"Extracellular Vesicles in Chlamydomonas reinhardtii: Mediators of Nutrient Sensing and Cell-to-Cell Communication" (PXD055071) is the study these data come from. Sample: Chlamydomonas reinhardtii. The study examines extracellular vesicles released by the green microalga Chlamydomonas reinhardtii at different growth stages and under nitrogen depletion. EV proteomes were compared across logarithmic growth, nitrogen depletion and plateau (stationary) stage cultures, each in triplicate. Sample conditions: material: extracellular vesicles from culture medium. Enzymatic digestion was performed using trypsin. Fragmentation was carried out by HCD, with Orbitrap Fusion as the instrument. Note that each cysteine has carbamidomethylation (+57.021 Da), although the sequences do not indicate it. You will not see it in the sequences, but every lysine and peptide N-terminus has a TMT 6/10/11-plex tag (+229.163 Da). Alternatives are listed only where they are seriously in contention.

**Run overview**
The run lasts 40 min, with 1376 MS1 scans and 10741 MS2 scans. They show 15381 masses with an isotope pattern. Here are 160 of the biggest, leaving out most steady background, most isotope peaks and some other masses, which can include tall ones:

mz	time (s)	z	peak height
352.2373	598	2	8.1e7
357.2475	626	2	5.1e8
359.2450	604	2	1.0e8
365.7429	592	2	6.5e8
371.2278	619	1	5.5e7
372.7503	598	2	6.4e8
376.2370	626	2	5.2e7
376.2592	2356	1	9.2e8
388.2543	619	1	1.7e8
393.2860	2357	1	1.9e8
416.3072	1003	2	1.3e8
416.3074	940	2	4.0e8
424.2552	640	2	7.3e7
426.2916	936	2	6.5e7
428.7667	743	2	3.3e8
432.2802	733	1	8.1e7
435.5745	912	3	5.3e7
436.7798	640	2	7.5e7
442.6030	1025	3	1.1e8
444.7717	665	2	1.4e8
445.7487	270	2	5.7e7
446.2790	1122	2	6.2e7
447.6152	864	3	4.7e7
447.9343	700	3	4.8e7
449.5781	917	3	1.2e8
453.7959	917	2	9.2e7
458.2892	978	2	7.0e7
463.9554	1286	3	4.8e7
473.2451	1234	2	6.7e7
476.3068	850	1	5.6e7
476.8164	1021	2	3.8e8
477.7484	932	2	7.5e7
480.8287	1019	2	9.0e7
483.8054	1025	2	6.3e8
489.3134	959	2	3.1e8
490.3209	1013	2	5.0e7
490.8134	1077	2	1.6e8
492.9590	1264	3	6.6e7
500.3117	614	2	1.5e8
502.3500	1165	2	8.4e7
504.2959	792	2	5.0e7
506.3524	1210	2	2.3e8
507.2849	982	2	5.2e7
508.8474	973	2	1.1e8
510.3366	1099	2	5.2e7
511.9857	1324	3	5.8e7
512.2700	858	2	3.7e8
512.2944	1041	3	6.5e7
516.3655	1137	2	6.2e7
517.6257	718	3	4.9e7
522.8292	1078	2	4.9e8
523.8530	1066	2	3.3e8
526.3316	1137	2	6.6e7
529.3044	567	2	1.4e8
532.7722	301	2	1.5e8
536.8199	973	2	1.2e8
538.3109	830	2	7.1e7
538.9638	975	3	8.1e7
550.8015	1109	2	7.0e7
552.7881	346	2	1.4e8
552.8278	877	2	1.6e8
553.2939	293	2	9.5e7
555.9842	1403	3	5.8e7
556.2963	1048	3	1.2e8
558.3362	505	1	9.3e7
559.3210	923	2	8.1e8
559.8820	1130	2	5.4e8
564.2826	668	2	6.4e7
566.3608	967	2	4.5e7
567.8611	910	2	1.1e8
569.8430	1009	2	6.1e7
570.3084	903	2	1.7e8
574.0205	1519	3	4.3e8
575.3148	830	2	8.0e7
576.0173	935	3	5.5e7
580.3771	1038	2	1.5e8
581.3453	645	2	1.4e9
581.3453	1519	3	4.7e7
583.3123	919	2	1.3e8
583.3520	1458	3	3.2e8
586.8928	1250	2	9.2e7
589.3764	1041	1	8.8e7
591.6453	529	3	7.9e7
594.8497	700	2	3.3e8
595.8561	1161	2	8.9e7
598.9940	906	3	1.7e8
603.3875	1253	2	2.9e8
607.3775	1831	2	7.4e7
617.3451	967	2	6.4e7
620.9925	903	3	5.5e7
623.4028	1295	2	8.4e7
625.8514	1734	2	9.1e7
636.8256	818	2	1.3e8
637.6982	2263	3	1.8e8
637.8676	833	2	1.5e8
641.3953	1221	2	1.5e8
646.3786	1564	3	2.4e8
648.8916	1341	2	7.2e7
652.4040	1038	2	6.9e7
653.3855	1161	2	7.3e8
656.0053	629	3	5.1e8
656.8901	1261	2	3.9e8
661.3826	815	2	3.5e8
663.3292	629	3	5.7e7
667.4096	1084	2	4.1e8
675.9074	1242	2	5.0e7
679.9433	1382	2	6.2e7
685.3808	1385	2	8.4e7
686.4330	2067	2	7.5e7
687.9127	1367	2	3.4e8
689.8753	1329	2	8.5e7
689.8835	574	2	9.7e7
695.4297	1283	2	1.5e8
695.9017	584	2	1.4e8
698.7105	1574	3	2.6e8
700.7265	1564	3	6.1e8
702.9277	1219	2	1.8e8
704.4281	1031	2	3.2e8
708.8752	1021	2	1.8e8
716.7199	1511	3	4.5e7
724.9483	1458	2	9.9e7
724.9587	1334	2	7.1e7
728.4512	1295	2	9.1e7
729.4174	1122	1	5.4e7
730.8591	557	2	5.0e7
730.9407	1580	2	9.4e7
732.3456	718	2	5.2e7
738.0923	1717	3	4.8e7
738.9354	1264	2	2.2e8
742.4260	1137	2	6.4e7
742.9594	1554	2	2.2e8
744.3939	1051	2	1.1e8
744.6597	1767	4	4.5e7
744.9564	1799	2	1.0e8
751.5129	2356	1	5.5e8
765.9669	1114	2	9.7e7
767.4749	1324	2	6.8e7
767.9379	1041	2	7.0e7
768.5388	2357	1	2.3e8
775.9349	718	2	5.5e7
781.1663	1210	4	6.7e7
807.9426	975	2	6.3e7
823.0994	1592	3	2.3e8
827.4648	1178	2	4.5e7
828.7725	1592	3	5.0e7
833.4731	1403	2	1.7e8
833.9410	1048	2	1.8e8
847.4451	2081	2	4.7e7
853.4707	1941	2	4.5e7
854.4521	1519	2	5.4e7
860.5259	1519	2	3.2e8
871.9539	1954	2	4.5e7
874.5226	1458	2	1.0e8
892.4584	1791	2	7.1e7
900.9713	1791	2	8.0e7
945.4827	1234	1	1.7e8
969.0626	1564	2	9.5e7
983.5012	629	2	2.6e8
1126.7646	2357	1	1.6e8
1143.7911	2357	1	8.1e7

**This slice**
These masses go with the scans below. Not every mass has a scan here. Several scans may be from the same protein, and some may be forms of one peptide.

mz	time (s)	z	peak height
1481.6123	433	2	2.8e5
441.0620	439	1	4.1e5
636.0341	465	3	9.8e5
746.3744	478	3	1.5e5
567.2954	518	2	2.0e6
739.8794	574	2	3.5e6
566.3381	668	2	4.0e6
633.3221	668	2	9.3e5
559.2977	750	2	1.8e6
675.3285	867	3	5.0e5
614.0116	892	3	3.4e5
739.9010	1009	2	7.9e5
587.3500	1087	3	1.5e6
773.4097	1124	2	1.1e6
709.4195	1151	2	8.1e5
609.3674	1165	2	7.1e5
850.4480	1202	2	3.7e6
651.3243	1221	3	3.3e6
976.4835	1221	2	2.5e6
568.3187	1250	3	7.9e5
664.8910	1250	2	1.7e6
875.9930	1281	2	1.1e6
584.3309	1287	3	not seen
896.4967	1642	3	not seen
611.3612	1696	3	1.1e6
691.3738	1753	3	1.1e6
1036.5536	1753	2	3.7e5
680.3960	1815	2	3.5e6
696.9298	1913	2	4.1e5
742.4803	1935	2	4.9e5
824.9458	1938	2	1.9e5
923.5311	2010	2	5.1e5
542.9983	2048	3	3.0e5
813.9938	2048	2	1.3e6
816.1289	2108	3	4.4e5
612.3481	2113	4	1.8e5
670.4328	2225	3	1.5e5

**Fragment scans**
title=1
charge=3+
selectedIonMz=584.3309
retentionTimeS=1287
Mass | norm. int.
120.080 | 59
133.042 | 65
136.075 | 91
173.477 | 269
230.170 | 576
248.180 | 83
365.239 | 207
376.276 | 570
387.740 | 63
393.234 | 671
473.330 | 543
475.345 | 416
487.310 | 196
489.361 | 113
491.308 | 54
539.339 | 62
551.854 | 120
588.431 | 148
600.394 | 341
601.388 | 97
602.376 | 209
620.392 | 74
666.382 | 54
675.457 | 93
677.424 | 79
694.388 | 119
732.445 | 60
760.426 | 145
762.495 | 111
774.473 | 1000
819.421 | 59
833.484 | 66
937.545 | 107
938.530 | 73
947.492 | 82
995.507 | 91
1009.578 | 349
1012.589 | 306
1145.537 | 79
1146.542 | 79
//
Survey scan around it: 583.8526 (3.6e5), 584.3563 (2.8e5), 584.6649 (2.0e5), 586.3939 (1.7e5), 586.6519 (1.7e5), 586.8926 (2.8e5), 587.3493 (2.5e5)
Match: GTVLCNDSSLVK
P(correct): 99%
Labelled peaks: C(cam) immonium (133.042), tag ion (230.170), y1 (376.276), y2 (475.345), b3 (487.310), y3 (588.431), b4 (600.394), y4 (675.457), b5 (760.426), y5 (762.495), b9-NH3 (1146.542)

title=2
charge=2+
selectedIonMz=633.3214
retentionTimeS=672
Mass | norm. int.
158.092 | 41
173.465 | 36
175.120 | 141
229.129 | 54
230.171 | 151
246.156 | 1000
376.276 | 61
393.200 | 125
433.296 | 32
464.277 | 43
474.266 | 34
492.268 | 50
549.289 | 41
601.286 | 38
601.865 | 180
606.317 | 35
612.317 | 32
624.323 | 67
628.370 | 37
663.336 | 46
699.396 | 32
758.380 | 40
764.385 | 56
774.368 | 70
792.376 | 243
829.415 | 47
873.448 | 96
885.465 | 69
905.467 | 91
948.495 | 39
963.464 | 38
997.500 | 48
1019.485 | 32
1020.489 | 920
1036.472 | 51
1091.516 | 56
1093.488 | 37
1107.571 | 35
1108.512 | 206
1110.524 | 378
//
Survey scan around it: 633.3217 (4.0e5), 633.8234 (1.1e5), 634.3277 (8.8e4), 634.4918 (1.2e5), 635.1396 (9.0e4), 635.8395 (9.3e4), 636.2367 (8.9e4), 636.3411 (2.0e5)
Match: M[Dioxidation]VGGGELDAR
P(correct): 90%
Labelled peaks: y1-NH3 (158.092), y1 (175.120), y2-NH3 (229.129), tag ion (230.171), y2 (246.156), b1 (393.200), a2 (464.277), y4 (474.266), b2 (492.268), b3 (549.289), b4 (606.317), p-H2O^2 (624.323), b5 (663.336), a6 (764.385), y8 (774.368), b6 (792.376), y9 (873.448), b7 (905.467), b8 (1020.489), b9 (1091.516)

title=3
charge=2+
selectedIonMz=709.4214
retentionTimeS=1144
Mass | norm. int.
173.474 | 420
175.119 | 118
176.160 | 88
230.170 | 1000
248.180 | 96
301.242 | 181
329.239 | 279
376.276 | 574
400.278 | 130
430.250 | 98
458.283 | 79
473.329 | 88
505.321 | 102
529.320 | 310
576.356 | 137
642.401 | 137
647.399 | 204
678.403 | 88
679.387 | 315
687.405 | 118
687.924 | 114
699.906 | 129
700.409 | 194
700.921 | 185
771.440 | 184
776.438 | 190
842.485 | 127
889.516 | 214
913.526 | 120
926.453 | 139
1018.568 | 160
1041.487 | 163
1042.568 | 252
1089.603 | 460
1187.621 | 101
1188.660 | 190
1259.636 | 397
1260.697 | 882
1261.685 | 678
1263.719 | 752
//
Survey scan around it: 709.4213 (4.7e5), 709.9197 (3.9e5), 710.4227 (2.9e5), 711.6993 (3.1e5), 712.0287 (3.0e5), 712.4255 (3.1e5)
Match: VAEIEAAEK
P(correct): 99%
Labelled peaks: tag ion (230.170), a1 (301.242), b1 (329.239), y1 (376.276), b2 (400.278), y2 (505.321), b3 (529.320), y3 (576.356), b4 (642.401), y4 (647.399), p-H2O^2 (700.409), b5 (771.440), y5 (776.438), b6 (842.485), y6 (889.516), b7 (913.526), y7 (1018.568), b8 (1042.568), y8 (1089.603)

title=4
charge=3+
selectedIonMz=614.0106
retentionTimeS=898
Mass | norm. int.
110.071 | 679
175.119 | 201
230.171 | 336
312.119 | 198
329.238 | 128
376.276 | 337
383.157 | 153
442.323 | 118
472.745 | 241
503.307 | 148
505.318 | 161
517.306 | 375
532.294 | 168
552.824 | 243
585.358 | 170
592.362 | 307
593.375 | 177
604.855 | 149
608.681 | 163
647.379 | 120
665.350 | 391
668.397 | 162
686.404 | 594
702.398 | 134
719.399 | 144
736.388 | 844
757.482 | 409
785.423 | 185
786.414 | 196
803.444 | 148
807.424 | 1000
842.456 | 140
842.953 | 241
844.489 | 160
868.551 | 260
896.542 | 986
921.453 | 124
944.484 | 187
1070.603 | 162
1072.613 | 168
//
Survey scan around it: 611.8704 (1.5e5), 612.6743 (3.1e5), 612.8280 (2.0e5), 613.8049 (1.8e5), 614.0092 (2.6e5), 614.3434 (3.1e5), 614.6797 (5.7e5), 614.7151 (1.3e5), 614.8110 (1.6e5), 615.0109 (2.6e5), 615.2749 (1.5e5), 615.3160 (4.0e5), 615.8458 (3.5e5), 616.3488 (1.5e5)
Match: QGGITPLHAACEK
P(correct): 99%
Labelled peaks: H immonium (110.071), tag ion (230.171), y1 (376.276), y6^2 (472.745), y2 (505.318), b8^2 (517.306), b9^2 (552.824), b4 (585.358), y3 (665.350), b5-H2O (668.397), b5 (686.404), y4 (736.388), y5 (807.424), a7 (868.551), b7 (896.542), y6 (944.484)

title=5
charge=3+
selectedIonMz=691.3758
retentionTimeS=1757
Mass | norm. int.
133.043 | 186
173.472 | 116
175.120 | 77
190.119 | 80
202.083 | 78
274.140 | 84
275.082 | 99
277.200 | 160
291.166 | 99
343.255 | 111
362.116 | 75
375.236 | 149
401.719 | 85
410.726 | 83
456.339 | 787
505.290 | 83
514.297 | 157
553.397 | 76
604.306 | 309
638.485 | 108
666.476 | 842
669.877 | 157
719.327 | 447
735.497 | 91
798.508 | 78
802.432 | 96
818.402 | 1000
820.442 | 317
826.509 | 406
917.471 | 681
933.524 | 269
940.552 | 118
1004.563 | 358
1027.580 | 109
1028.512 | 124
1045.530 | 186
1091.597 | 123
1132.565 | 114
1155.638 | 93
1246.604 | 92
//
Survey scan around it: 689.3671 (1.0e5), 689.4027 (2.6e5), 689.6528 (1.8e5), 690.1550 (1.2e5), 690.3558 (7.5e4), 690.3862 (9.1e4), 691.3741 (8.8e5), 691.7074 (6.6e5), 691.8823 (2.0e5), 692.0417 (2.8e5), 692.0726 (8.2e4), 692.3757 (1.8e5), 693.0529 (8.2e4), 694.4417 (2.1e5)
Match: LLPLCNSQVVDNDLSR
P(correct): 99%
Labelled peaks: C(cam) immonium (133.043), y1 (175.120), int(NS) (202.083), int(CN) (275.082), b1 (343.255), int(CNS) (362.116), y3 (375.236), b2 (456.339), b3 (553.397), y5 (604.306), a4 (638.485), b4 (666.476), y6 (719.327), a5 (798.508), y7 (818.402), b5 (826.509), y8 (917.471), b6 (940.552), b7 (1027.580), y9-NH3 (1028.512), y9 (1045.530), y10 (1132.565), b8 (1155.638), y11 (1246.604)

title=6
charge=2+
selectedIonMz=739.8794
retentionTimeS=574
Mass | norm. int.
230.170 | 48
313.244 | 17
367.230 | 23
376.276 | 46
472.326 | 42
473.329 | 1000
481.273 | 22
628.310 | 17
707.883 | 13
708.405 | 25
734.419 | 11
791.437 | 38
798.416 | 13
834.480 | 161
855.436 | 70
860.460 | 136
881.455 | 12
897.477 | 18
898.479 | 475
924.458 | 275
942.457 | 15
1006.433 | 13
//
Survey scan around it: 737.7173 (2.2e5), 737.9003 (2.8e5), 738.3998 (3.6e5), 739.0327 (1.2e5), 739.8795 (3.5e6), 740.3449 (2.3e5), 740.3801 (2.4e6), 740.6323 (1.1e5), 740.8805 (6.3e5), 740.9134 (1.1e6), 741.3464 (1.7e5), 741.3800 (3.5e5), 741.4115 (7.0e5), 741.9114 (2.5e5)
Match: no confident match

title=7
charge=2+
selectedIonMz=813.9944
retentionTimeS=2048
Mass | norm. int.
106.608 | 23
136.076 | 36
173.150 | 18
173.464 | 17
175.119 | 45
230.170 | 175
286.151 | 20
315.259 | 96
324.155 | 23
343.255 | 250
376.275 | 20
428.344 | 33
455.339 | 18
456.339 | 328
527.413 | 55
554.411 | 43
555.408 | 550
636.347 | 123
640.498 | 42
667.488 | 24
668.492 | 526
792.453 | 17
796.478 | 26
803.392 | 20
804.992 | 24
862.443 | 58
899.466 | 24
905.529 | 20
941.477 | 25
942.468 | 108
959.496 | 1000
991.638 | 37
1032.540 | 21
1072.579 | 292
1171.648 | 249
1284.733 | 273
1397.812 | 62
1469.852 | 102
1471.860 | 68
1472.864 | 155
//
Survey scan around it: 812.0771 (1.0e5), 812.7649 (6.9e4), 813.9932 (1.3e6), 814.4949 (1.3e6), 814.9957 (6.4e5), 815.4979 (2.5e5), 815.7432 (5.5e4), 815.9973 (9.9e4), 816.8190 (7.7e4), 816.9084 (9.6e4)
Match: LLVIPPELGYGAR
P(correct): 99%
Labelled peaks: Y immonium (136.076), y1 (175.119), tag ion (230.170), y3-NH3 (286.151), a1 (315.259), int(PPE) (324.155), b1 (343.255), a2 (428.344), b2 (456.339), a3 (527.413), b3 (555.408), y6 (636.347), a4 (640.498), b4 (668.492), p-H2O^2 (804.992), y8 (862.443), y9-H2O (941.477), y9-NH3 (942.468), y9 (959.496), b7 (991.638), y10 (1072.579), y11 (1171.648), y12 (1284.733)

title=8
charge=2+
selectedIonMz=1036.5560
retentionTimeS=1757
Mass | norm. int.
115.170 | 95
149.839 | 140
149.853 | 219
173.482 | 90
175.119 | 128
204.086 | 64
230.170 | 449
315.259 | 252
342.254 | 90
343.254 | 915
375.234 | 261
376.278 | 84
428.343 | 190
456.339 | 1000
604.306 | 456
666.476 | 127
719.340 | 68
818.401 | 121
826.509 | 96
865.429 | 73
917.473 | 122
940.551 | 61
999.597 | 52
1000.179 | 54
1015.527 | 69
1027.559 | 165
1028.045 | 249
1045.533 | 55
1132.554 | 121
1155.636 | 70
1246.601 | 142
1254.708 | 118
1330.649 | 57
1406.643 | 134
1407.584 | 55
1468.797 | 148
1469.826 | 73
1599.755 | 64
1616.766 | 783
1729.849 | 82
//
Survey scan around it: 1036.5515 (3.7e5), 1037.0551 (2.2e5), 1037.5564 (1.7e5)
Same neutral mass as scan 5, at another charge and at about the same time. Shared peaks include scan 5's y3, y5, y6, y7, y8, y9, y10 and y11.
Match: LLPLCNSQVVDNDLSR
P(correct): 99%
Labelled peaks: y1 (175.119), tag ion (230.170), a1 (315.259), b1 (343.254), y3 (375.234), a2 (428.343), b2 (456.339), y5 (604.306), b4 (666.476), y6 (719.340), y7 (818.401), b5 (826.509), y15^2 (865.429), y8 (917.473), b6 (940.551), p-H2O^2 (1027.559), p-NH3^2 (1028.045), y9 (1045.533), y10 (1132.554), b8 (1155.636), y11 (1246.601), b9 (1254.708), y12 (1406.643), b11 (1468.797), y14-NH3 (1599.755), y14 (1616.766), y15 (1729.849)

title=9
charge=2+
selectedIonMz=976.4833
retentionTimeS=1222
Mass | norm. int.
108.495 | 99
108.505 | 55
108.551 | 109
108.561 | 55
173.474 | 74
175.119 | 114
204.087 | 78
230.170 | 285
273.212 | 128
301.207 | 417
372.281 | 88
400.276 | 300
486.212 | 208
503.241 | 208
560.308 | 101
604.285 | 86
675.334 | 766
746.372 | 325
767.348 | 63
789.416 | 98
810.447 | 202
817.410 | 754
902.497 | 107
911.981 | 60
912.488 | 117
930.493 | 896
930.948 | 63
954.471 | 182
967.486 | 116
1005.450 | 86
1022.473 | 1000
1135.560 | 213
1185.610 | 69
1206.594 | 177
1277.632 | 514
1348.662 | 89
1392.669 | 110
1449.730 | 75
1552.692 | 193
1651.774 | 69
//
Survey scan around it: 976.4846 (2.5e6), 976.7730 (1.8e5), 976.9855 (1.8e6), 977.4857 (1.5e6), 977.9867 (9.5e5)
Match: AVCDAALPSAYTPACR
P(correct): 99%
Labelled peaks: y1 (175.119), tag ion (230.170), a1 (273.212), b1 (301.207), a2 (372.281), b2 (400.276), y4-NH3 (486.212), y4 (503.241), b3 (560.308), y5 (604.285), b4 (675.334), b5 (746.372), y6 (767.348), a6 (789.416), b6 (817.410), a7 (902.497), b7-H2O (912.488), b7 (930.493), p-H2O^2 (967.486), y9-NH3 (1005.450), y9 (1022.473), y10 (1135.560), b10 (1185.610), y11 (1206.594), y12 (1277.632), y13 (1392.669), b12 (1449.730), y14 (1552.692)

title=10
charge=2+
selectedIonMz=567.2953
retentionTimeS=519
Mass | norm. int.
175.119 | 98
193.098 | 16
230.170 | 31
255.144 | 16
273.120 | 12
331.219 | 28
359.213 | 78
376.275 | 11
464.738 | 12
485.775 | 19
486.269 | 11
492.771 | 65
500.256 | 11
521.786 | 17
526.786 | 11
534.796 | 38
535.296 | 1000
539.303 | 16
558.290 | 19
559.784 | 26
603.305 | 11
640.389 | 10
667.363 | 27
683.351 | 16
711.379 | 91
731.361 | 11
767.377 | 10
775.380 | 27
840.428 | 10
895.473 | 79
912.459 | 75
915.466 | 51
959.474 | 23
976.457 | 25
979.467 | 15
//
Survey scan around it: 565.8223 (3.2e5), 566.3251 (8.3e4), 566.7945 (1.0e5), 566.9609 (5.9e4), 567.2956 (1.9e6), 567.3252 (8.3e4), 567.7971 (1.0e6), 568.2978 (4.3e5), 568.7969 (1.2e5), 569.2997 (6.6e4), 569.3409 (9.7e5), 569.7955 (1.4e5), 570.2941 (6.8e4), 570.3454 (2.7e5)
Match: EPM[Oxidation]QLDR
P(correct): 98%
Labelled peaks: y1 (175.119), tag ion (230.170), y2-NH3 (273.120), a1 (331.219), b1 (359.213), p-CH4SO^2 (535.296), b3-CH4SO (539.303), p-H2O^2 (558.290), b3 (603.305), b4-CH4SO (667.363), y6-CH4SO (711.379), b4 (731.361), y6 (775.380), b6-CH4SO (895.473), b6 (959.474)

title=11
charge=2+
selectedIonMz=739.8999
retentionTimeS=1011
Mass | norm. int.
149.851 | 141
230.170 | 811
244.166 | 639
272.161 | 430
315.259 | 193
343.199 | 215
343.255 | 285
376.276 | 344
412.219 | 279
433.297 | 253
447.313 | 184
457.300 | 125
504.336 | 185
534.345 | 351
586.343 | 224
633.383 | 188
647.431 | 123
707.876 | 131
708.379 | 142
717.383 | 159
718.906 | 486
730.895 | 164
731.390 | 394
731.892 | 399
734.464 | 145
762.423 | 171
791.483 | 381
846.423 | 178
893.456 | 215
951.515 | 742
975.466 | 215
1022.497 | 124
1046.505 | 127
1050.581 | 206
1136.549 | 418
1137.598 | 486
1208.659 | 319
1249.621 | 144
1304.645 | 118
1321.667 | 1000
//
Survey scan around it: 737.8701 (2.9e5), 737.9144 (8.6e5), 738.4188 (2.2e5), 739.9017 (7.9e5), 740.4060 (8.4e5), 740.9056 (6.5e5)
Match: INEMEEAGK
P(correct): 99%
Labelled peaks: tag ion (230.170), a1 (315.259), b1 (343.255), y1 (376.276), y2 (433.297), b2 (457.300), y3 (504.336), b3 (586.343), y4 (633.383), b4 (717.383), p-H2O^2 (730.895), p-NH3^2 (731.390), p-NH3^2 M+1 (731.892), y5 (762.423), b5 (846.423), y6 (893.456), b6 (975.466), y7 (1022.497), b7 (1046.505), y8 (1136.549)

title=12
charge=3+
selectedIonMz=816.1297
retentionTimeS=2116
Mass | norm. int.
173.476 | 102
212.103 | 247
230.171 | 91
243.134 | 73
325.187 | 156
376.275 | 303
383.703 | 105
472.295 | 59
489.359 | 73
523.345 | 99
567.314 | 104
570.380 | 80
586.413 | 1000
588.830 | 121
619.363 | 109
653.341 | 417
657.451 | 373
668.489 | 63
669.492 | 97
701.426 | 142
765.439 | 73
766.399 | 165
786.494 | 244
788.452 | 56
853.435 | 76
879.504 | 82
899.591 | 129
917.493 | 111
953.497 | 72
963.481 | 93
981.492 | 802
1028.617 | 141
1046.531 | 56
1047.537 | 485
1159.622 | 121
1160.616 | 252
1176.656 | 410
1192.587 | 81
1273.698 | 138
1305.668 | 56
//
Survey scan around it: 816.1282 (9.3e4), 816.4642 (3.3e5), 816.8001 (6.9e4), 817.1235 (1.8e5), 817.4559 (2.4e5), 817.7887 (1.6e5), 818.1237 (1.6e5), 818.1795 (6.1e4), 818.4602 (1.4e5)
Match: EIFM[Oxidation]SQPNLLELEAPIK
P(correct): 99%
Labelled peaks: int(PN) (212.103), tag ion (230.171), int(LE) (243.134), int(PNL) (325.187), y1 (376.275), b2 (472.295), y2 (489.359), int(PNLLE) (567.314), y3 (586.413), b3 (619.363), y4 (657.451), b4 (766.399), y5 (786.494), b5 (853.435), b6-CH4SO (917.493), a6 (953.497), b6-H2O (963.481), b6 (981.492), y7 (1028.617), b8 (1192.587), b9 (1305.668)

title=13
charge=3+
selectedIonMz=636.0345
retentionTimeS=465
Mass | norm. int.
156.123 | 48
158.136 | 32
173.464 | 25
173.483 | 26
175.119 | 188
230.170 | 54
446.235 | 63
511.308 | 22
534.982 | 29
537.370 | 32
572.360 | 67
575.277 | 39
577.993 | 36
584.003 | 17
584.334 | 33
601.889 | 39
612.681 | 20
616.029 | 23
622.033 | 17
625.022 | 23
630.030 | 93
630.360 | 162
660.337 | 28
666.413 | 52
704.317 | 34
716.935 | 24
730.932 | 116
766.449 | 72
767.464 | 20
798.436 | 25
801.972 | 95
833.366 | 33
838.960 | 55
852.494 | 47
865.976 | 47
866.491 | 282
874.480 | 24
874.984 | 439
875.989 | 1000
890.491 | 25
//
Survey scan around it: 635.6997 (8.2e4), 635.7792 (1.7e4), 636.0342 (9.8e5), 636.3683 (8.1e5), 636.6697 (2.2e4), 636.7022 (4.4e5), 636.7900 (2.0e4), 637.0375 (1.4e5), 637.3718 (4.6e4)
Match: KKEEEEAAER
P(correct): 99%
Labelled peaks: y1 (175.119), tag ion (230.170), y4 (446.235), b3^2 (537.370), y5 (575.277), b4^2 (601.889), p-H2O^3 (630.030), p-NH3^3 (630.360), y9^2 (660.337), b5^2 (666.413), y6 (704.317), b6^2 (730.932), b7^2 (766.449), b8^2 (801.972), y7 (833.366), b9^2 (866.491)

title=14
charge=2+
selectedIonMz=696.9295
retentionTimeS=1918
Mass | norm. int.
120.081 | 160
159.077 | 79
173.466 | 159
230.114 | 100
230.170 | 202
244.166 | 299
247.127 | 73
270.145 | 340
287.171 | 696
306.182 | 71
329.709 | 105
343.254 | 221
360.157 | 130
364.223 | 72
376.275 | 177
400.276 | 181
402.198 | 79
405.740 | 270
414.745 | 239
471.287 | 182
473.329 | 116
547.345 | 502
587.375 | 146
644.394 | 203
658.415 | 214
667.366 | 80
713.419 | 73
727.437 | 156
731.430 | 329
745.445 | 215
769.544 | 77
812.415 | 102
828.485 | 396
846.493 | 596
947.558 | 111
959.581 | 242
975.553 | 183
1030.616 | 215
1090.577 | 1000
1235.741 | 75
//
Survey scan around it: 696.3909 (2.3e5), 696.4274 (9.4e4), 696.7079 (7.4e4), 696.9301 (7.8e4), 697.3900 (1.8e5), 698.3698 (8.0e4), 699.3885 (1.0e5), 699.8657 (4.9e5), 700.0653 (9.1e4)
Match: LVDEFLAK
P(correct): 55%
Not ruled out: anything else (confidence 45%)
Labelled peaks: F immonium (120.081), tag ion (230.170), b1 (343.254), y1 (376.275)

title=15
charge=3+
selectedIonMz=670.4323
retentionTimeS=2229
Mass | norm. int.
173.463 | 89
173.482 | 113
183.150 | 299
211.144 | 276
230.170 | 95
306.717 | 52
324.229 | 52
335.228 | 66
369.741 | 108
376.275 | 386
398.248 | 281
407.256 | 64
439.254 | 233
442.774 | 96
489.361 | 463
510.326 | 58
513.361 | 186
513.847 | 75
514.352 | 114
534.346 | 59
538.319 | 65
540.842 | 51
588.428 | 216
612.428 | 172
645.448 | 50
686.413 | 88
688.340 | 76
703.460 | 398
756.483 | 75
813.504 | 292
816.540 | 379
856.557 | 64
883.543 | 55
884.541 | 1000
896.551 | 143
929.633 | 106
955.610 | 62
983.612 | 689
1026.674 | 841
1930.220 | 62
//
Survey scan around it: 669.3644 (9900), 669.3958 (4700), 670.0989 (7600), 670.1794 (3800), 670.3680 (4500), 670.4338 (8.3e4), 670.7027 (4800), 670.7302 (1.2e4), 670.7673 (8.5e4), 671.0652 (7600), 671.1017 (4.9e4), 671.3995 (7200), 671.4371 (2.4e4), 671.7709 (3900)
Match: ALVVGSGAVPIIDVLK
P(correct): 99%
Labelled peaks: int(PI-CO) (183.150), int(PI) (211.144), tag ion (230.170), int(PII) (324.229), y1 (376.275), int(PIID) (439.254), y2 (489.361), b3 (513.361), y7^2 (513.847), y3 (588.428), b4 (612.428), y4 (703.460), b6 (756.483), b7 (813.504), y5 (816.540), b8 (884.541), y6 (929.633), a9 (955.610), b9 (983.612), y7 (1026.674)

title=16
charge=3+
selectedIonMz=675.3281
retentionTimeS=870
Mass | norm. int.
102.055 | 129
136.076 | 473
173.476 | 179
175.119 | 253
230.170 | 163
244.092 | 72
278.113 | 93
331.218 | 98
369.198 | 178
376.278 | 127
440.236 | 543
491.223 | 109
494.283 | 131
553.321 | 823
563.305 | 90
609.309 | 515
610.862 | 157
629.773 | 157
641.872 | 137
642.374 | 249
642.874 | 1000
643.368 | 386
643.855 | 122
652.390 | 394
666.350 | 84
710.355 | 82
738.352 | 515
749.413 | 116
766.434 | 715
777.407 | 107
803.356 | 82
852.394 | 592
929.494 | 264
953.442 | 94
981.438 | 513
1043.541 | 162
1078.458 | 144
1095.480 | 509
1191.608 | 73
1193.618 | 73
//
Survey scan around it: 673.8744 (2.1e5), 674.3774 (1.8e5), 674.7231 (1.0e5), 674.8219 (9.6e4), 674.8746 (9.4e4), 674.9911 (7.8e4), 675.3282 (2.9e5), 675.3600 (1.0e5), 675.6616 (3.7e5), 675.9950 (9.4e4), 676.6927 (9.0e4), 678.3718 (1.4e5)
Match: TYDENENYNVIAGHR
P(correct): 99%
Labelled peaks: E immonium (102.055), Y immonium (136.076), y1 (175.119), tag ion (230.170), int(EN) (244.092), int(NY) (278.113), b1 (331.218), y3 (369.198), y4 (440.236), int(NYNV) (491.223), b2 (494.283), y5 (553.321), b3 (609.309), y6 (652.390), a4 (710.355), b4 (738.352), y7-NH3 (749.413), y7 (766.434), b5 (852.394), y8 (929.494), a6 (953.442), b6 (981.438), y9 (1043.541), b7-NH3 (1078.458), b7 (1095.480)

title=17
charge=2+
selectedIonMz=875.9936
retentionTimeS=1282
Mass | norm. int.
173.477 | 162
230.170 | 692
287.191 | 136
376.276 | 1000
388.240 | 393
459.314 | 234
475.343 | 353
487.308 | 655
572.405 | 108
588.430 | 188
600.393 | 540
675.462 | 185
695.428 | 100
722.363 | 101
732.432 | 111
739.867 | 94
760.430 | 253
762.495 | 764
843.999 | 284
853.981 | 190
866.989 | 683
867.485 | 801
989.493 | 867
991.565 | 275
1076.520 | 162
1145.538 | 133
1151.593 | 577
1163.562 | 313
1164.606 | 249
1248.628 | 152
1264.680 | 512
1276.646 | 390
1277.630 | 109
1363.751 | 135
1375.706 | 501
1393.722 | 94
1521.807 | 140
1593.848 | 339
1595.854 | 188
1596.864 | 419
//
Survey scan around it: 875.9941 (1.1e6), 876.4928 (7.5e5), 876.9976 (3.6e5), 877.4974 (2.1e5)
The same neutral mass as scan 1, in a different charge state and at about the same time. Shared peaks include scan 1's b3, b4, b5, y1, y2, y3, y4 and y5.
Match: GTVLCNDSSLVK
P(correct): 99%
Labelled peaks: tag ion (230.170), b1 (287.191), y1 (376.276), b2 (388.240), a3 (459.314), y2 (475.343), b3 (487.308), y3 (588.430), b4 (600.393), y4 (675.462), a5 (732.432), b5 (760.430), y5 (762.495), p-H2O^2 (866.989), p-NH3^2 (867.485), b7 (989.493), y7 (991.565), b8 (1076.520), b9-H2O (1145.538), y8 (1151.593), b9 (1163.562), y9 (1264.680), b10 (1276.646), y10 (1363.751), b11 (1375.706)

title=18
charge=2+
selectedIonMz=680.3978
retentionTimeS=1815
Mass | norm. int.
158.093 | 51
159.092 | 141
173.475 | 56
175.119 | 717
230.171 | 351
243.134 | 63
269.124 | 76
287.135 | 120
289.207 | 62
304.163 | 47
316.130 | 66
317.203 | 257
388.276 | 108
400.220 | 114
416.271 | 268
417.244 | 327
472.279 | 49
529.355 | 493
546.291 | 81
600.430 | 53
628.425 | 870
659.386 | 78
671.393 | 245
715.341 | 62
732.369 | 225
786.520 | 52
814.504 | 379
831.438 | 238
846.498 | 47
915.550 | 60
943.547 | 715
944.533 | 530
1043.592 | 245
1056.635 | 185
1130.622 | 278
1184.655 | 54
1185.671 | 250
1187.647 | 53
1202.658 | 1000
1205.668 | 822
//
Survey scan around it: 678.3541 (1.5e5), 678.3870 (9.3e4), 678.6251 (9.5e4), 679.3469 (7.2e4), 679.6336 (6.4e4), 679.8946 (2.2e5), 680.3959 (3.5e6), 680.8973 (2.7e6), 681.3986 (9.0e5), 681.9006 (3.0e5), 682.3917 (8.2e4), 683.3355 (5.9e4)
Match: SVLVWELER
P(correct): 99%
Labelled peaks: y1-NH3 (158.093), W immonium (159.092), y1 (175.119), tag ion (230.171), int(EL) (243.134), y2-NH3 (287.135), a1 (289.207), y2 (304.163), int(WE) (316.130), b1 (317.203), a2 (388.276), y3-NH3 (400.220), b2 (416.271), y3 (417.244), b3 (529.355), y4 (546.291), a4 (600.430), b4 (628.425), p-H2O^2 (671.393), y5-NH3 (715.341), y5 (732.369), b5 (814.504), y6 (831.438), a6 (915.550), b6 (943.547), y8 (1043.592), b7 (1056.635), b8 (1185.671)

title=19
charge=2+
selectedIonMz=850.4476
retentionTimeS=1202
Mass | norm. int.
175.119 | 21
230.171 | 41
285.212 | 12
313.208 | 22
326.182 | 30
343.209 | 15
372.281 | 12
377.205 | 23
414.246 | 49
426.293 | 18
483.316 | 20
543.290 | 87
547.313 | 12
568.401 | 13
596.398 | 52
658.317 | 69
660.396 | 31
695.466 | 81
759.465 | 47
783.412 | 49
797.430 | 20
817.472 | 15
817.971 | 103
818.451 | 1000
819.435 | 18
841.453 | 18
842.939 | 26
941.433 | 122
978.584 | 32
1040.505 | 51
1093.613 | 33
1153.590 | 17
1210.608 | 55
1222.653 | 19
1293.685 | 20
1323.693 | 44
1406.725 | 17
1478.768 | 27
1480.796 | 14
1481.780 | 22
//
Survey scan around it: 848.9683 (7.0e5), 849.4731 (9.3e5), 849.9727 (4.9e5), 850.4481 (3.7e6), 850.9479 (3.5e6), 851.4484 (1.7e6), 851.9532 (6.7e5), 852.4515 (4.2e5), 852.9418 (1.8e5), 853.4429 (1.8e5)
Match: M[Oxidation]LGIVPADDEAPAR
P(correct): 99%
Labelled peaks: y1 (175.119), tag ion (230.171), y3-NH3 (326.182), y3 (343.209), b1 (377.205), y4 (414.246), b2-CH4SO (426.293), b3-CH4SO (483.316), y5 (543.290), b3 (547.313), b4-CH4SO (596.398), y6 (658.317), b4 (660.396), b5-CH4SO (695.466), b5 (759.465), p-CH4SO^2 (818.451), y9 (941.433), b8-CH4SO (978.584), y10 (1040.505), b9-CH4SO (1093.613), y11 (1153.590), y12 (1210.608), b10-CH4SO (1222.653), b11-CH4SO (1293.685), y13 (1323.693)

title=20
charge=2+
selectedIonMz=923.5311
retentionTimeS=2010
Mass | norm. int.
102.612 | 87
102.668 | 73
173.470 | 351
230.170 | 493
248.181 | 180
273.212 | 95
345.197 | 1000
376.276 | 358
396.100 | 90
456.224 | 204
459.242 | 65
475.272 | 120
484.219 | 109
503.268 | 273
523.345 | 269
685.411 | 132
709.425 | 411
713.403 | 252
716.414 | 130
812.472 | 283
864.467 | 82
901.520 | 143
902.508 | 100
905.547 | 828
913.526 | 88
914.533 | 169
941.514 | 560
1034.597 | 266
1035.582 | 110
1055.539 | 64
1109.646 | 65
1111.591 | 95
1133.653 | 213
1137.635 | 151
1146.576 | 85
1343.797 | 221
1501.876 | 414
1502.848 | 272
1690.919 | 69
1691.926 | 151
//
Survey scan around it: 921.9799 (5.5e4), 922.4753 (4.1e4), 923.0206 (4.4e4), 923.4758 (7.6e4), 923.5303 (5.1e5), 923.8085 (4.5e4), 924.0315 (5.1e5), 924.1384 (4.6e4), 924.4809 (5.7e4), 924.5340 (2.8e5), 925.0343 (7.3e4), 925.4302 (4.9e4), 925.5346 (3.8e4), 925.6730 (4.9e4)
Match: N[Deamidated]GTPIVEPVWFK
P(correct): 99%
Labelled peaks: tag ion (230.170), b1 (345.197), y1 (376.276), a3 (475.272), b3 (503.268), y2 (523.345), a5 (685.411), y3 (709.425), b5 (713.403), b6 (812.472), y5 (905.547), a7 (913.526), p-H2O^2 (914.533), b7 (941.514), y6 (1034.597), a9 (1109.646), y7 (1133.653), b9 (1137.635), y9 (1343.797), y11 (1501.876)

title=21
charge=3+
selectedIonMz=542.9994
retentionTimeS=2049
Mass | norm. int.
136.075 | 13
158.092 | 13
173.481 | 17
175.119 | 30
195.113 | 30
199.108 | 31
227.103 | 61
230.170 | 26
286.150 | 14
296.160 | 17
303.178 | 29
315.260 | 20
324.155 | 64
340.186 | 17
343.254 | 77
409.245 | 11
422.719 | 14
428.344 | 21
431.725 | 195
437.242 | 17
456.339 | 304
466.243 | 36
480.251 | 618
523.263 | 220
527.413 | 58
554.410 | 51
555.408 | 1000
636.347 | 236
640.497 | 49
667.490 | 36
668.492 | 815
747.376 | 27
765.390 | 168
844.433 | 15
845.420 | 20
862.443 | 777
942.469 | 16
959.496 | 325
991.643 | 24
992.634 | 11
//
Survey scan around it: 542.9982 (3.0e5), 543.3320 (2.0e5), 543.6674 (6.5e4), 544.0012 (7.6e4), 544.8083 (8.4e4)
Same neutral mass as scan 7, in a different charge state and at about the same time. Shared peaks include scan 7's b2, b3, b4, b7, y1, y6, y8 and y9.
Match: LLVIPPELGYGAR
P(correct): 99%
Labelled peaks: Y immonium (136.075), y1-NH3 (158.092), y1 (175.119), int(PP) (195.113), int(PE-CO) (199.108), int(PE) (227.103), tag ion (230.170), y3-NH3 (286.150), y3 (303.178), a1 (315.260), int(PPE) (324.155), int(PEL) (340.186), b1 (343.254), y8-H2O^2 (422.719), a2 (428.344), y8^2 (431.725), int(IPPE) (437.242), b2 (456.339), y4 (466.243), y9^2 (480.251), y5 (523.263), a3 (527.413), b3 (555.408), y6 (636.347), a4 (640.497), b4 (668.492), y7-H2O (747.376), y7 (765.390), y8-H2O (844.433), y8-NH3 (845.420), y8 (862.443), y9-NH3 (942.469), y9 (959.496), b7 (991.643)

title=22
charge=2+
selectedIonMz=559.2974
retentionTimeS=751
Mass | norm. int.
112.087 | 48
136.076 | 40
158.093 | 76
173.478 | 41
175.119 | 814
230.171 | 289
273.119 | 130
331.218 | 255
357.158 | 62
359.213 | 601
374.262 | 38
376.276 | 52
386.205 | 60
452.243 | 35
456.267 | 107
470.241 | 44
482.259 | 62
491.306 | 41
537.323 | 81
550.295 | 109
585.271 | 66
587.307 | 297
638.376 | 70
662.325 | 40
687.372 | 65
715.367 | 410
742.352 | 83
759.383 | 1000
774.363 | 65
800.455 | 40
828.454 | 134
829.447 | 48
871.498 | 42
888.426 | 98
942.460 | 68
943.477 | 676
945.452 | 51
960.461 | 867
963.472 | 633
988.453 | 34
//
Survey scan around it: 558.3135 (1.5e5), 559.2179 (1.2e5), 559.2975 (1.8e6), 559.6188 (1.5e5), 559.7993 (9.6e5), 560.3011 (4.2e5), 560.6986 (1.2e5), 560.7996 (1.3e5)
Against scan 10, this peptide measures about 16.00 Da lighter. Recurring here: scan 10's b1 and y1. Moved by the same mass: that scan's b3 to 587.307, b4 to 715.367, b6 to 943.477, y6 to 759.383.
Match: EPMQLDR
P(correct): 99%
Labelled peaks: R-NH3 immonium (112.087), y1-NH3 (158.093), y1 (175.119), tag ion (230.171), y2-NH3 (273.119), a1 (331.218), int(PMQ) (357.158), b1 (359.213), y3-NH3 (386.205), b2 (456.267), int(PMQL) (470.241), p-H2O^2 (550.295), int(PMQLD) (585.271), b3 (587.307), y5 (662.325), a4 (687.372), b4 (715.367), y6-NH3 (742.352), y6 (759.383), a5 (800.455), b5 (828.454), b6 (943.477)

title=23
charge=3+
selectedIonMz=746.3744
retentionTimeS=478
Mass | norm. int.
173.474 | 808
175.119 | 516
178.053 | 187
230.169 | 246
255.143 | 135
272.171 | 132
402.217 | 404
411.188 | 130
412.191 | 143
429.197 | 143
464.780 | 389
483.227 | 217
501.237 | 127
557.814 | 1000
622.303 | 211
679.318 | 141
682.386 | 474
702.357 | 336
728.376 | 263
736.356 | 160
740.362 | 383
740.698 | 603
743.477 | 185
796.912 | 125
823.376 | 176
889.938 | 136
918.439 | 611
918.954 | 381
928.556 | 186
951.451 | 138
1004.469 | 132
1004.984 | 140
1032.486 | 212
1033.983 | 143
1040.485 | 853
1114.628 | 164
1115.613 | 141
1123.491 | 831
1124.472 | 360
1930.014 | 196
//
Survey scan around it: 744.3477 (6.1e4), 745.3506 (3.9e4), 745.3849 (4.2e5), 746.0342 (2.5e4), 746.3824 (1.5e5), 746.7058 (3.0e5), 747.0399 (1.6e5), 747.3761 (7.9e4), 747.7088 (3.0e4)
Match: GDGYGGSQGDGEGQGGKPR
P(correct): 90%
Labelled peaks: y1 (175.119), tag ion (230.169), y2-NH3 (255.143), y2 (272.171), b2 (402.217), y7^2 (464.780), y9^2 (557.814), b4 (622.303), b5 (679.318), b6 (736.356), p-H2O^3 (740.362), p-NH3^3 (740.698), y5 (743.477), b7 (823.376), y16^2 (889.938), y17^2 (918.439), y7 (928.556), b8 (951.451), y9 (1114.628), b10 (1123.491)

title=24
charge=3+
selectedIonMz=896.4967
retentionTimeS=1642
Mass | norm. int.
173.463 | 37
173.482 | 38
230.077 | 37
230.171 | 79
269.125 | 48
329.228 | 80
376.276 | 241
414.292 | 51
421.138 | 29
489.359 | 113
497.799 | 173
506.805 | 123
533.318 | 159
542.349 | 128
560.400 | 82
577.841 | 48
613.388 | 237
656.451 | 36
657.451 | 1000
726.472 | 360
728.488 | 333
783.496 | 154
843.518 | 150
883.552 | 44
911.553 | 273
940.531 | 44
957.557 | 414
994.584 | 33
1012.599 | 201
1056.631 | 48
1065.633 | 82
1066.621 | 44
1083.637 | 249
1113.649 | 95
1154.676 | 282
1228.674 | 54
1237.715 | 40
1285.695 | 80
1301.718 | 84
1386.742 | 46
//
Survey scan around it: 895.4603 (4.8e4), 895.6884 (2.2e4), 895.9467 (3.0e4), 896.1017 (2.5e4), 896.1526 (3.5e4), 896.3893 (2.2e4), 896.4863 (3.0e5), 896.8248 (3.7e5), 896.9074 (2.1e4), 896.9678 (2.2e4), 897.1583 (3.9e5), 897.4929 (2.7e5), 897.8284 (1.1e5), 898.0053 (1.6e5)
Match: ALQALGQTAAM[Oxidation]TGDGVNDAPALK
P(correct): 90%
Labelled peaks: int(ND) (230.077), tag ion (230.171), y4^2 (329.228), y1 (376.276), b2 (414.292), int(M[Oxidation]TGD) (421.138), y2 (489.359), b3 (542.349), y3 (560.400), b4 (613.388), y4 (657.451), b5 (726.472), y5 (728.488), b6 (783.496), y6 (843.518), a7 (883.552), b7 (911.553), y7-NH3 (940.531), y7 (957.557), b8-H2O (994.584), b8 (1012.599), y8 (1056.631), b9-H2O (1065.633), b9 (1083.637), y9 (1113.649), b10 (1154.676), y10 (1228.674), b11-CH4SO (1237.715), y11 (1285.695), b11 (1301.718), y12 (1386.742)

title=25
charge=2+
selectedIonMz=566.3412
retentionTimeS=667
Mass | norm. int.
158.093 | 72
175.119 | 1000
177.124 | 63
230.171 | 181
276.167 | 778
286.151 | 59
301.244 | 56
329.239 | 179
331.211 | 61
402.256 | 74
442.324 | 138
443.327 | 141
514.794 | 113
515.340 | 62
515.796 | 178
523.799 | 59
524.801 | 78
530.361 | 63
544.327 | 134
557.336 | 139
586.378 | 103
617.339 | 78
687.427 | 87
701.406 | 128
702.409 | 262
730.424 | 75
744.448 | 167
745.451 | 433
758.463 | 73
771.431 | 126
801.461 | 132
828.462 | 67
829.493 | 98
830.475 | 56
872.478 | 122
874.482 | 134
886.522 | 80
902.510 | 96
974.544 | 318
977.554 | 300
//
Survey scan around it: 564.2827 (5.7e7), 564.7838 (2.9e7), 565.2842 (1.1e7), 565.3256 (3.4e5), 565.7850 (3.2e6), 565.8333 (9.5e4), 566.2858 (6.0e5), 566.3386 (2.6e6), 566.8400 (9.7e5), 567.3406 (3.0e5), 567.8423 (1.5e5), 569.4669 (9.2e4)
Match: TALATAAGAR
P(correct): 99%
Labelled peaks: y1-NH3 (158.093), y1 (175.119), tag ion (230.171), y3-NH3 (286.151), b2 (402.256), b3 (515.340), p-H2O^2 (557.336), b4 (586.378), y7 (617.339), b5 (687.427), y8 (730.424), b6 (758.463), y9 (801.461), b7 (829.493), b8 (886.522)

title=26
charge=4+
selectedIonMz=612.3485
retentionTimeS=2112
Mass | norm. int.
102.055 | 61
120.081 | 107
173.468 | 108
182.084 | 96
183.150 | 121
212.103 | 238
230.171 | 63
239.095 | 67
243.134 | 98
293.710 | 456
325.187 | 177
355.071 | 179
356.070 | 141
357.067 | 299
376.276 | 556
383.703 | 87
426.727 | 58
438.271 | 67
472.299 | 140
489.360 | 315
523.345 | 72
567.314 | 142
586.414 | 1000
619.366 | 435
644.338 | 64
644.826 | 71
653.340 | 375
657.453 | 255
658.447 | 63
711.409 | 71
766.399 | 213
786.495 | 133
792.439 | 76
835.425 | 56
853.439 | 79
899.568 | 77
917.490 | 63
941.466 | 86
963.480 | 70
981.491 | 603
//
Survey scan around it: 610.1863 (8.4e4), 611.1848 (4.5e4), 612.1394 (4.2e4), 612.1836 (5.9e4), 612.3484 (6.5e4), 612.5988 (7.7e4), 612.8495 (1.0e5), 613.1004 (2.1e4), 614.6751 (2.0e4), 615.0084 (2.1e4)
Same neutral mass as scan 12, at another charge and at about the same time. The peaks in common include scan 12's b4, b5, b6, y1, y2, y3, y4 and y5.
Match: EIFM[Oxidation]SQPNLLELEAPIK
P(correct): 99%
Labelled peaks: E immonium (102.055), F immonium (120.081), int(PN) (212.103), tag ion (230.171), int(LE) (243.134), y3^2 (293.710), int(PNL) (325.187), y1 (376.276), int(PNLL) (438.271), b2 (472.299), y2 (489.360), int(PNLLE) (567.314), y3 (586.414), b3 (619.366), y4 (657.453), b4 (766.399), y5 (786.495), b5-H2O (835.425), b5 (853.439), y6 (899.568), b6-CH4SO (917.490), b6-H2O (963.480), b6 (981.491)

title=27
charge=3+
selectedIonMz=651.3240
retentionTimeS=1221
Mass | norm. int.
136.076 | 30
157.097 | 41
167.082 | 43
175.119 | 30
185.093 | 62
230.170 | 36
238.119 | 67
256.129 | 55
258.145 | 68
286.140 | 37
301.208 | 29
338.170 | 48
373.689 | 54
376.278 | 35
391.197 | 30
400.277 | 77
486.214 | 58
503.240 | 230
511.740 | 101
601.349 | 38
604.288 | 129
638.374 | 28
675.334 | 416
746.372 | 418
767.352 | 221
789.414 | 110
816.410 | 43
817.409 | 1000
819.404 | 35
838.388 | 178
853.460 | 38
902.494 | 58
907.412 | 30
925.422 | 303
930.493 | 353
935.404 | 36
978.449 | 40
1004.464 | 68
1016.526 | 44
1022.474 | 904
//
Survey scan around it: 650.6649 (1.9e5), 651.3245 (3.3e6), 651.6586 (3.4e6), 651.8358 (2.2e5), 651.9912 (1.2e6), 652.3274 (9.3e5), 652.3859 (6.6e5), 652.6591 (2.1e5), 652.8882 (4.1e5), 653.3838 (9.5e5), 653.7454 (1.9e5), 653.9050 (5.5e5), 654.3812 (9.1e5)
Same neutral mass as scan 9, at another charge and at about the same time. The peaks in common include scan 9's b5, b6, b7, y1, y4, y5, y6 and y9.
Match: AVCDAALPSAYTPACR
P(correct): 99%
Labelled peaks: Y immonium (136.076), int(PS-CO) (157.097), int(PS-H2O) (167.082), y1 (175.119), int(PS) (185.093), tag ion (230.170), int(PSA-H2O) (238.119), int(PSA) (256.129), b1 (301.208), b2 (400.277), y4-NH3 (486.214), y4 (503.240), y9^2 (511.740), y5 (604.288), b4 (675.334), b5 (746.372), y6 (767.352), a6 (789.414), b6 (817.409), y7 (838.388), a7 (902.494), y8-H2O (907.412), y8 (925.422), b7 (930.493), y9-H2O (1004.464), y9 (1022.474)

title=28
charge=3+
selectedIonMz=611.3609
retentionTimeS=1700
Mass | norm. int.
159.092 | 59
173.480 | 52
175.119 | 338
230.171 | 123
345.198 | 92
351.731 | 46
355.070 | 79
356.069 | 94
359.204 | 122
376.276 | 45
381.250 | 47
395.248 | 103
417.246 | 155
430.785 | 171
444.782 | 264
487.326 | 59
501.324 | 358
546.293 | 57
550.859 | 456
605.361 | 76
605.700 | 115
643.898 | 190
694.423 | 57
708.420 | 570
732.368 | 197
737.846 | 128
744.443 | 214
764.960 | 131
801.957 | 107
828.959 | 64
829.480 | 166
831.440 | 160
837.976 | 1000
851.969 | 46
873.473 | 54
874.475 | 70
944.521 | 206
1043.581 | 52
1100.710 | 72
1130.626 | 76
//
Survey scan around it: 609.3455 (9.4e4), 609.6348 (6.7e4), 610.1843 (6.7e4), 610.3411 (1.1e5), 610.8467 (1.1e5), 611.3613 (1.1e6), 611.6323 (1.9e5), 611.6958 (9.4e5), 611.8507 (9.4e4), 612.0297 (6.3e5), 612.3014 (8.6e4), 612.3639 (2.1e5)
Relative to scan 18, the neutral mass is about 472.28 Da heavier. The peaks in common include that scan's y1, y3, y4, y5, y6 and y8. Moved by the same mass: scan 18's b4 to 1100.710 (b6 here).
Match: DKSVLVWELER
P(correct): 99%
Labelled peaks: W immonium (159.092), y1 (175.119), tag ion (230.171), b1 (345.198), b2^2 (351.731), b3^2 (395.248), y3 (417.246), b4^2 (444.782), b5^2 (501.324), y4 (546.293), b6^2 (550.859), p-H2O^3 (605.361), p-H2O^3 M+1 (605.700), b7^2 (643.898), b8^2 (708.420), y5 (732.368), y10^2 (744.443), b9^2 (764.960), b10^2 (829.480), y6 (831.440), y7 (944.521), y8 (1043.581), b6 (1100.710), y9 (1130.626)

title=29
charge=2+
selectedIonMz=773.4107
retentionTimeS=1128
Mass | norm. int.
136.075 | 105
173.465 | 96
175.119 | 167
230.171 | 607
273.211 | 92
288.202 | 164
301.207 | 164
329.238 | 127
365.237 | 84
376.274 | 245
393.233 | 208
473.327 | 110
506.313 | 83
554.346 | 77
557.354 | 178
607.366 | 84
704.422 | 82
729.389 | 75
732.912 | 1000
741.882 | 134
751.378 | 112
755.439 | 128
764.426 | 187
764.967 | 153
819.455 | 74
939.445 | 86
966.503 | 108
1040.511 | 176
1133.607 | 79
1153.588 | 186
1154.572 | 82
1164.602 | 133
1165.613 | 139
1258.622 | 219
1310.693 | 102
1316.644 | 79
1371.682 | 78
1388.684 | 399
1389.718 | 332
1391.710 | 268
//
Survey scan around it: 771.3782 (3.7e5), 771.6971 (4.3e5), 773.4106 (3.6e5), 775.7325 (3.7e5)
Match: YITTSGNYEIR
P(correct): 99%
Labelled peaks: Y immonium (136.075), y1 (175.119), tag ion (230.171), y2 (288.202), a1 (365.237), b1 (393.233), b2 (506.313), b3 (607.366), y6 (751.378), y8 (939.445), b7 (966.503), y9 (1040.511), y10 (1153.588), b9 (1258.622), b10 (1371.682)

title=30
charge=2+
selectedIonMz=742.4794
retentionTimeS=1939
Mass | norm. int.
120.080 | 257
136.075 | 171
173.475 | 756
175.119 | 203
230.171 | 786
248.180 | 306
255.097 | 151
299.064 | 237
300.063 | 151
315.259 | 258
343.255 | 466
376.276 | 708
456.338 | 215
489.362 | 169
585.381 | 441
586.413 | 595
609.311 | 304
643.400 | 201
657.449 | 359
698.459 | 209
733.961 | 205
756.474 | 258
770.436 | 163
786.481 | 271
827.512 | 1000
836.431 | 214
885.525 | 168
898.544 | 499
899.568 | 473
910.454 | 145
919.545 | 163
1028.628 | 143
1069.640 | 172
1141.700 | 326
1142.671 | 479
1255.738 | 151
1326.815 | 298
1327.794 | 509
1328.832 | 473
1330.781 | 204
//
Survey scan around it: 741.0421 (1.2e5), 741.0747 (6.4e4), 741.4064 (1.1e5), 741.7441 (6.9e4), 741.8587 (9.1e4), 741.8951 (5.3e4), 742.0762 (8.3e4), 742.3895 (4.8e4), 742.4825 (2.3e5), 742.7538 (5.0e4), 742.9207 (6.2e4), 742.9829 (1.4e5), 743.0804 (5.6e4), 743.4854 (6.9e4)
Against scan 26, this peptide measures about 962.42 Da lighter. Recurring here: scan 26's y1, y2, y3, y4, y5 and y6.
Match: LLELEAPIK
P(correct): 99%
Labelled peaks: tag ion (230.171), a1 (315.259), b1 (343.255), y1 (376.276), b2 (456.338), y2 (489.362), b3 (585.381), y3 (586.413), y4 (657.449), b4 (698.459), p-NH3^2 (733.961), y5 (786.481), b5 (827.512), b6 (898.544), y6 (899.568), y7 (1028.628), y8 (1141.700)

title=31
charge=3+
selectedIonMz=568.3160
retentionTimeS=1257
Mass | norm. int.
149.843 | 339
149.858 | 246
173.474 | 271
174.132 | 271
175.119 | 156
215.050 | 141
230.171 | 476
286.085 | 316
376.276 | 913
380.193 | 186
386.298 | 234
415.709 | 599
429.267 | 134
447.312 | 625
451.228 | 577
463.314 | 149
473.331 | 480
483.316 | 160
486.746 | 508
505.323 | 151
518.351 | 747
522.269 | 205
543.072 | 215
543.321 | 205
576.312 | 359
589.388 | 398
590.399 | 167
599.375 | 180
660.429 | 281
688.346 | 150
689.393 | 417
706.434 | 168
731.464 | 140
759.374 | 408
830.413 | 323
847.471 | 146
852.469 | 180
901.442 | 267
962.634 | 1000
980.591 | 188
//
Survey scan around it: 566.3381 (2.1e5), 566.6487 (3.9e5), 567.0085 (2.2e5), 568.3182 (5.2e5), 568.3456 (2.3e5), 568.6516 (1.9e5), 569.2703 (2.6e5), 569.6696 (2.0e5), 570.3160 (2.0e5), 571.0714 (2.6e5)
Match: AEEEAAAAAAAAAK
P(correct): 99%
Labelled peaks: tag ion (230.171), y1 (376.276), y2 (447.312), y3 (518.351), y4 (589.388), y5 (660.429), y6 (731.464), b5 (759.374), b6 (830.413), b7 (901.442)

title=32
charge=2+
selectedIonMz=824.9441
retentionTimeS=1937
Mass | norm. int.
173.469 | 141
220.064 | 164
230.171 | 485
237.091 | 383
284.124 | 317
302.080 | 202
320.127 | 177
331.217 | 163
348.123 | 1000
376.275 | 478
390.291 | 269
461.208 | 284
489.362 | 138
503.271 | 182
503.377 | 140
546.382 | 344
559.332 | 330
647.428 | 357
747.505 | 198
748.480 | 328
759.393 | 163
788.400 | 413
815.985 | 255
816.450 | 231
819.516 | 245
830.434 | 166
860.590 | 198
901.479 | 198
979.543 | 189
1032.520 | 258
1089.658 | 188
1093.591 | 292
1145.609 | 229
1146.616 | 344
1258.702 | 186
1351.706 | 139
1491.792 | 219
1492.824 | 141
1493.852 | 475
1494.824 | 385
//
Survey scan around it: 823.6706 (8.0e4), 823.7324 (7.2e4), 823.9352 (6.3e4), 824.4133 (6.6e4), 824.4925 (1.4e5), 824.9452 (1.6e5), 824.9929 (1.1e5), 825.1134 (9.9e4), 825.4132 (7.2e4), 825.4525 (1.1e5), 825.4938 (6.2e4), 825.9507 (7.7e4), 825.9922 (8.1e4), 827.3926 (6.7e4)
Match: SADNAAALAEFLAR
P(correct): 60%
Not ruled out: anything else (confidence 40%)
Labelled peaks: tag ion (230.171), b3 (503.271), b6 (759.393), b7 (830.434), y11 (1146.616)

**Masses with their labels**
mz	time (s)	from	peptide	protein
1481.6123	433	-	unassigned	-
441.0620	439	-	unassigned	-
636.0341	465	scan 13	KKEEEEAAER	Uncharacterized protein (A0A2K3D8S7)
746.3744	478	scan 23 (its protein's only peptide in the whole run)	GDGYGGSQGDGEGQGGKPR	Uncharacterized protein (A8JIB8) (rests on one peptide)
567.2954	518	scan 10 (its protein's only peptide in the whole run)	EPM[Oxidation]QLDR	Uncharacterized protein (A0A2K3DA14) (rests on one peptide)
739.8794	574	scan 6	unassigned	-
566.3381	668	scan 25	TALATAAGAR	Sodium/potassium exporting P-type ATPase 1 (A0A2K3DFK1)
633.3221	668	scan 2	M[Dioxidation]VGGGELDAR	Uncharacterized protein (A0A2K3D8S7)
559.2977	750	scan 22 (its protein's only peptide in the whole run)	EPMQLDR	Uncharacterized protein (A0A2K3DA14) (rests on one peptide)
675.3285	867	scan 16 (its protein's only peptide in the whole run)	TYDENENYNVIAGHR	Uncharacterized protein (A0A2K3DMA3) (rests on one peptide)
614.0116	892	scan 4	QGGITPLHAACEK	Uncharacterized protein (A0A2K3D8S7)
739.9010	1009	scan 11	INEMEEAGK	Uncharacterized protein (A8HXA2)
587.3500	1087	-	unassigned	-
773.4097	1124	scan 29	YITTSGNYEIR	Uncharacterized protein (A8HXA2)
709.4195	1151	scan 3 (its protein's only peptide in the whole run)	VAEIEAAEK	CCT-beta (A0A2K3DG23) (rests on one peptide)
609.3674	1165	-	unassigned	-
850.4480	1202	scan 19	M[Oxidation]LGIVPADDEAPAR	Sodium/potassium exporting P-type ATPase 1 (A0A2K3DFK1)
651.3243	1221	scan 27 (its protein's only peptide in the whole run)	AVCDAALPSAYTPACR	Saposin B-type domain-containing protein (A8J8E3) (rests on one peptide)
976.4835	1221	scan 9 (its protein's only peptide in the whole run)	AVCDAALPSAYTPACR	Saposin B-type domain-containing protein (A8J8E3) (rests on one peptide)
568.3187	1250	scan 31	AEEEAAAAAAAAAK	Uncharacterized protein (A0A2K3D8S7)
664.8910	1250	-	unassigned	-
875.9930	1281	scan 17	GTVLCNDSSLVK	Sodium/potassium exporting P-type ATPase 1 (A0A2K3DFK1)
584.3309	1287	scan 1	GTVLCNDSSLVK	Sodium/potassium exporting P-type ATPase 1 (A0A2K3DFK1)
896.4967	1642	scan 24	ALQALGQTAAM[Oxidation]TGDGVNDAPALK	Sodium/potassium exporting P-type ATPase 1 (A0A2K3DFK1)
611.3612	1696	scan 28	DKSVLVWELER	GBLP
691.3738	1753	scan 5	LLPLCNSQVVDNDLSR	Sodium/potassium exporting P-type ATPase 1 (A0A2K3DFK1)
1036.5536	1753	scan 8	LLPLCNSQVVDNDLSR	Sodium/potassium exporting P-type ATPase 1 (A0A2K3DFK1)
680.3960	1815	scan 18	SVLVWELER	GBLP
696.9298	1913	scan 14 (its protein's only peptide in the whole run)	LVDEFLAK (uncertain)	Trafficking protein particle complex subunit (A8J304), if the peptide is right (rests on one peptide)
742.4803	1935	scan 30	LLELEAPIK	Serine/threonine-protein phosphatase (Q9XGU3)
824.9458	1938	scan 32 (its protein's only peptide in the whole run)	SADNAAALAEFLAR (uncertain)	cysteine-S-conjugate beta-lyase (A0A2K3CUB3), if the peptide is right (rests on one peptide)
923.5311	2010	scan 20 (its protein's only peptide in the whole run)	N[Deamidated]GTPIVEPVWFK	Lhcb3 (rests on one peptide)
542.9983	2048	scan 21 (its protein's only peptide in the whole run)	LLVIPPELGYGAR	peptidylprolyl isomerase (A0A2K3CVF0) (rests on one peptide)
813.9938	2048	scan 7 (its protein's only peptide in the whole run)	LLVIPPELGYGAR	peptidylprolyl isomerase (A0A2K3CVF0) (rests on one peptide)
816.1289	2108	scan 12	EIFM[Oxidation]SQPNLLELEAPIK	Serine/threonine-protein phosphatase (Q9XGU3)
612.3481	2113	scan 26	EIFM[Oxidation]SQPNLLELEAPIK	Serine/threonine-protein phosphatase (Q9XGU3)
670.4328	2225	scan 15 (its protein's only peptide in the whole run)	ALVVGSGAVPIIDVLK	riboflavin kinase (A0A2K3E6B3) (rests on one peptide)

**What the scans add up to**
- Scans 1, 5, 8, 17, 19, 24 and 25: 5 peptides of Sodium/potassium exporting P-type ATPase 1 (CHLRE_09g410050v5, A0A2K3DFK1). These scans cover residues 468-479, 588-603, 724-747 and 793-815 of its 1205 residues.
- Scans 2, 4, 13 and 31: 4 peptides of Uncharacterized protein (CHLRE_11g482001v5, A0A2K3D8S7). These scans cover residues 110-123, 159-168, 707-716 and 810-822 of its 1101 residues.
- Scans 11 and 29: 2 peptides of Uncharacterized protein (CHLRE_06g262250v5, A8HXA2). These scans cover residues 37-45 and 413-423 of its 425 residues.
- Scans 12, 26 and 30: 2 peptides of Serine/threonine-protein phosphatase (CHLRE_06g292550v5, Q9XGU3). These scans cover residues 41-57 of its 304 residues.
- Scans 18 and 28: 2 peptides of Small ribosomal subunit protein RACK1 (GBLP, P25387). These scans cover residues 38-48 of its 318 residues.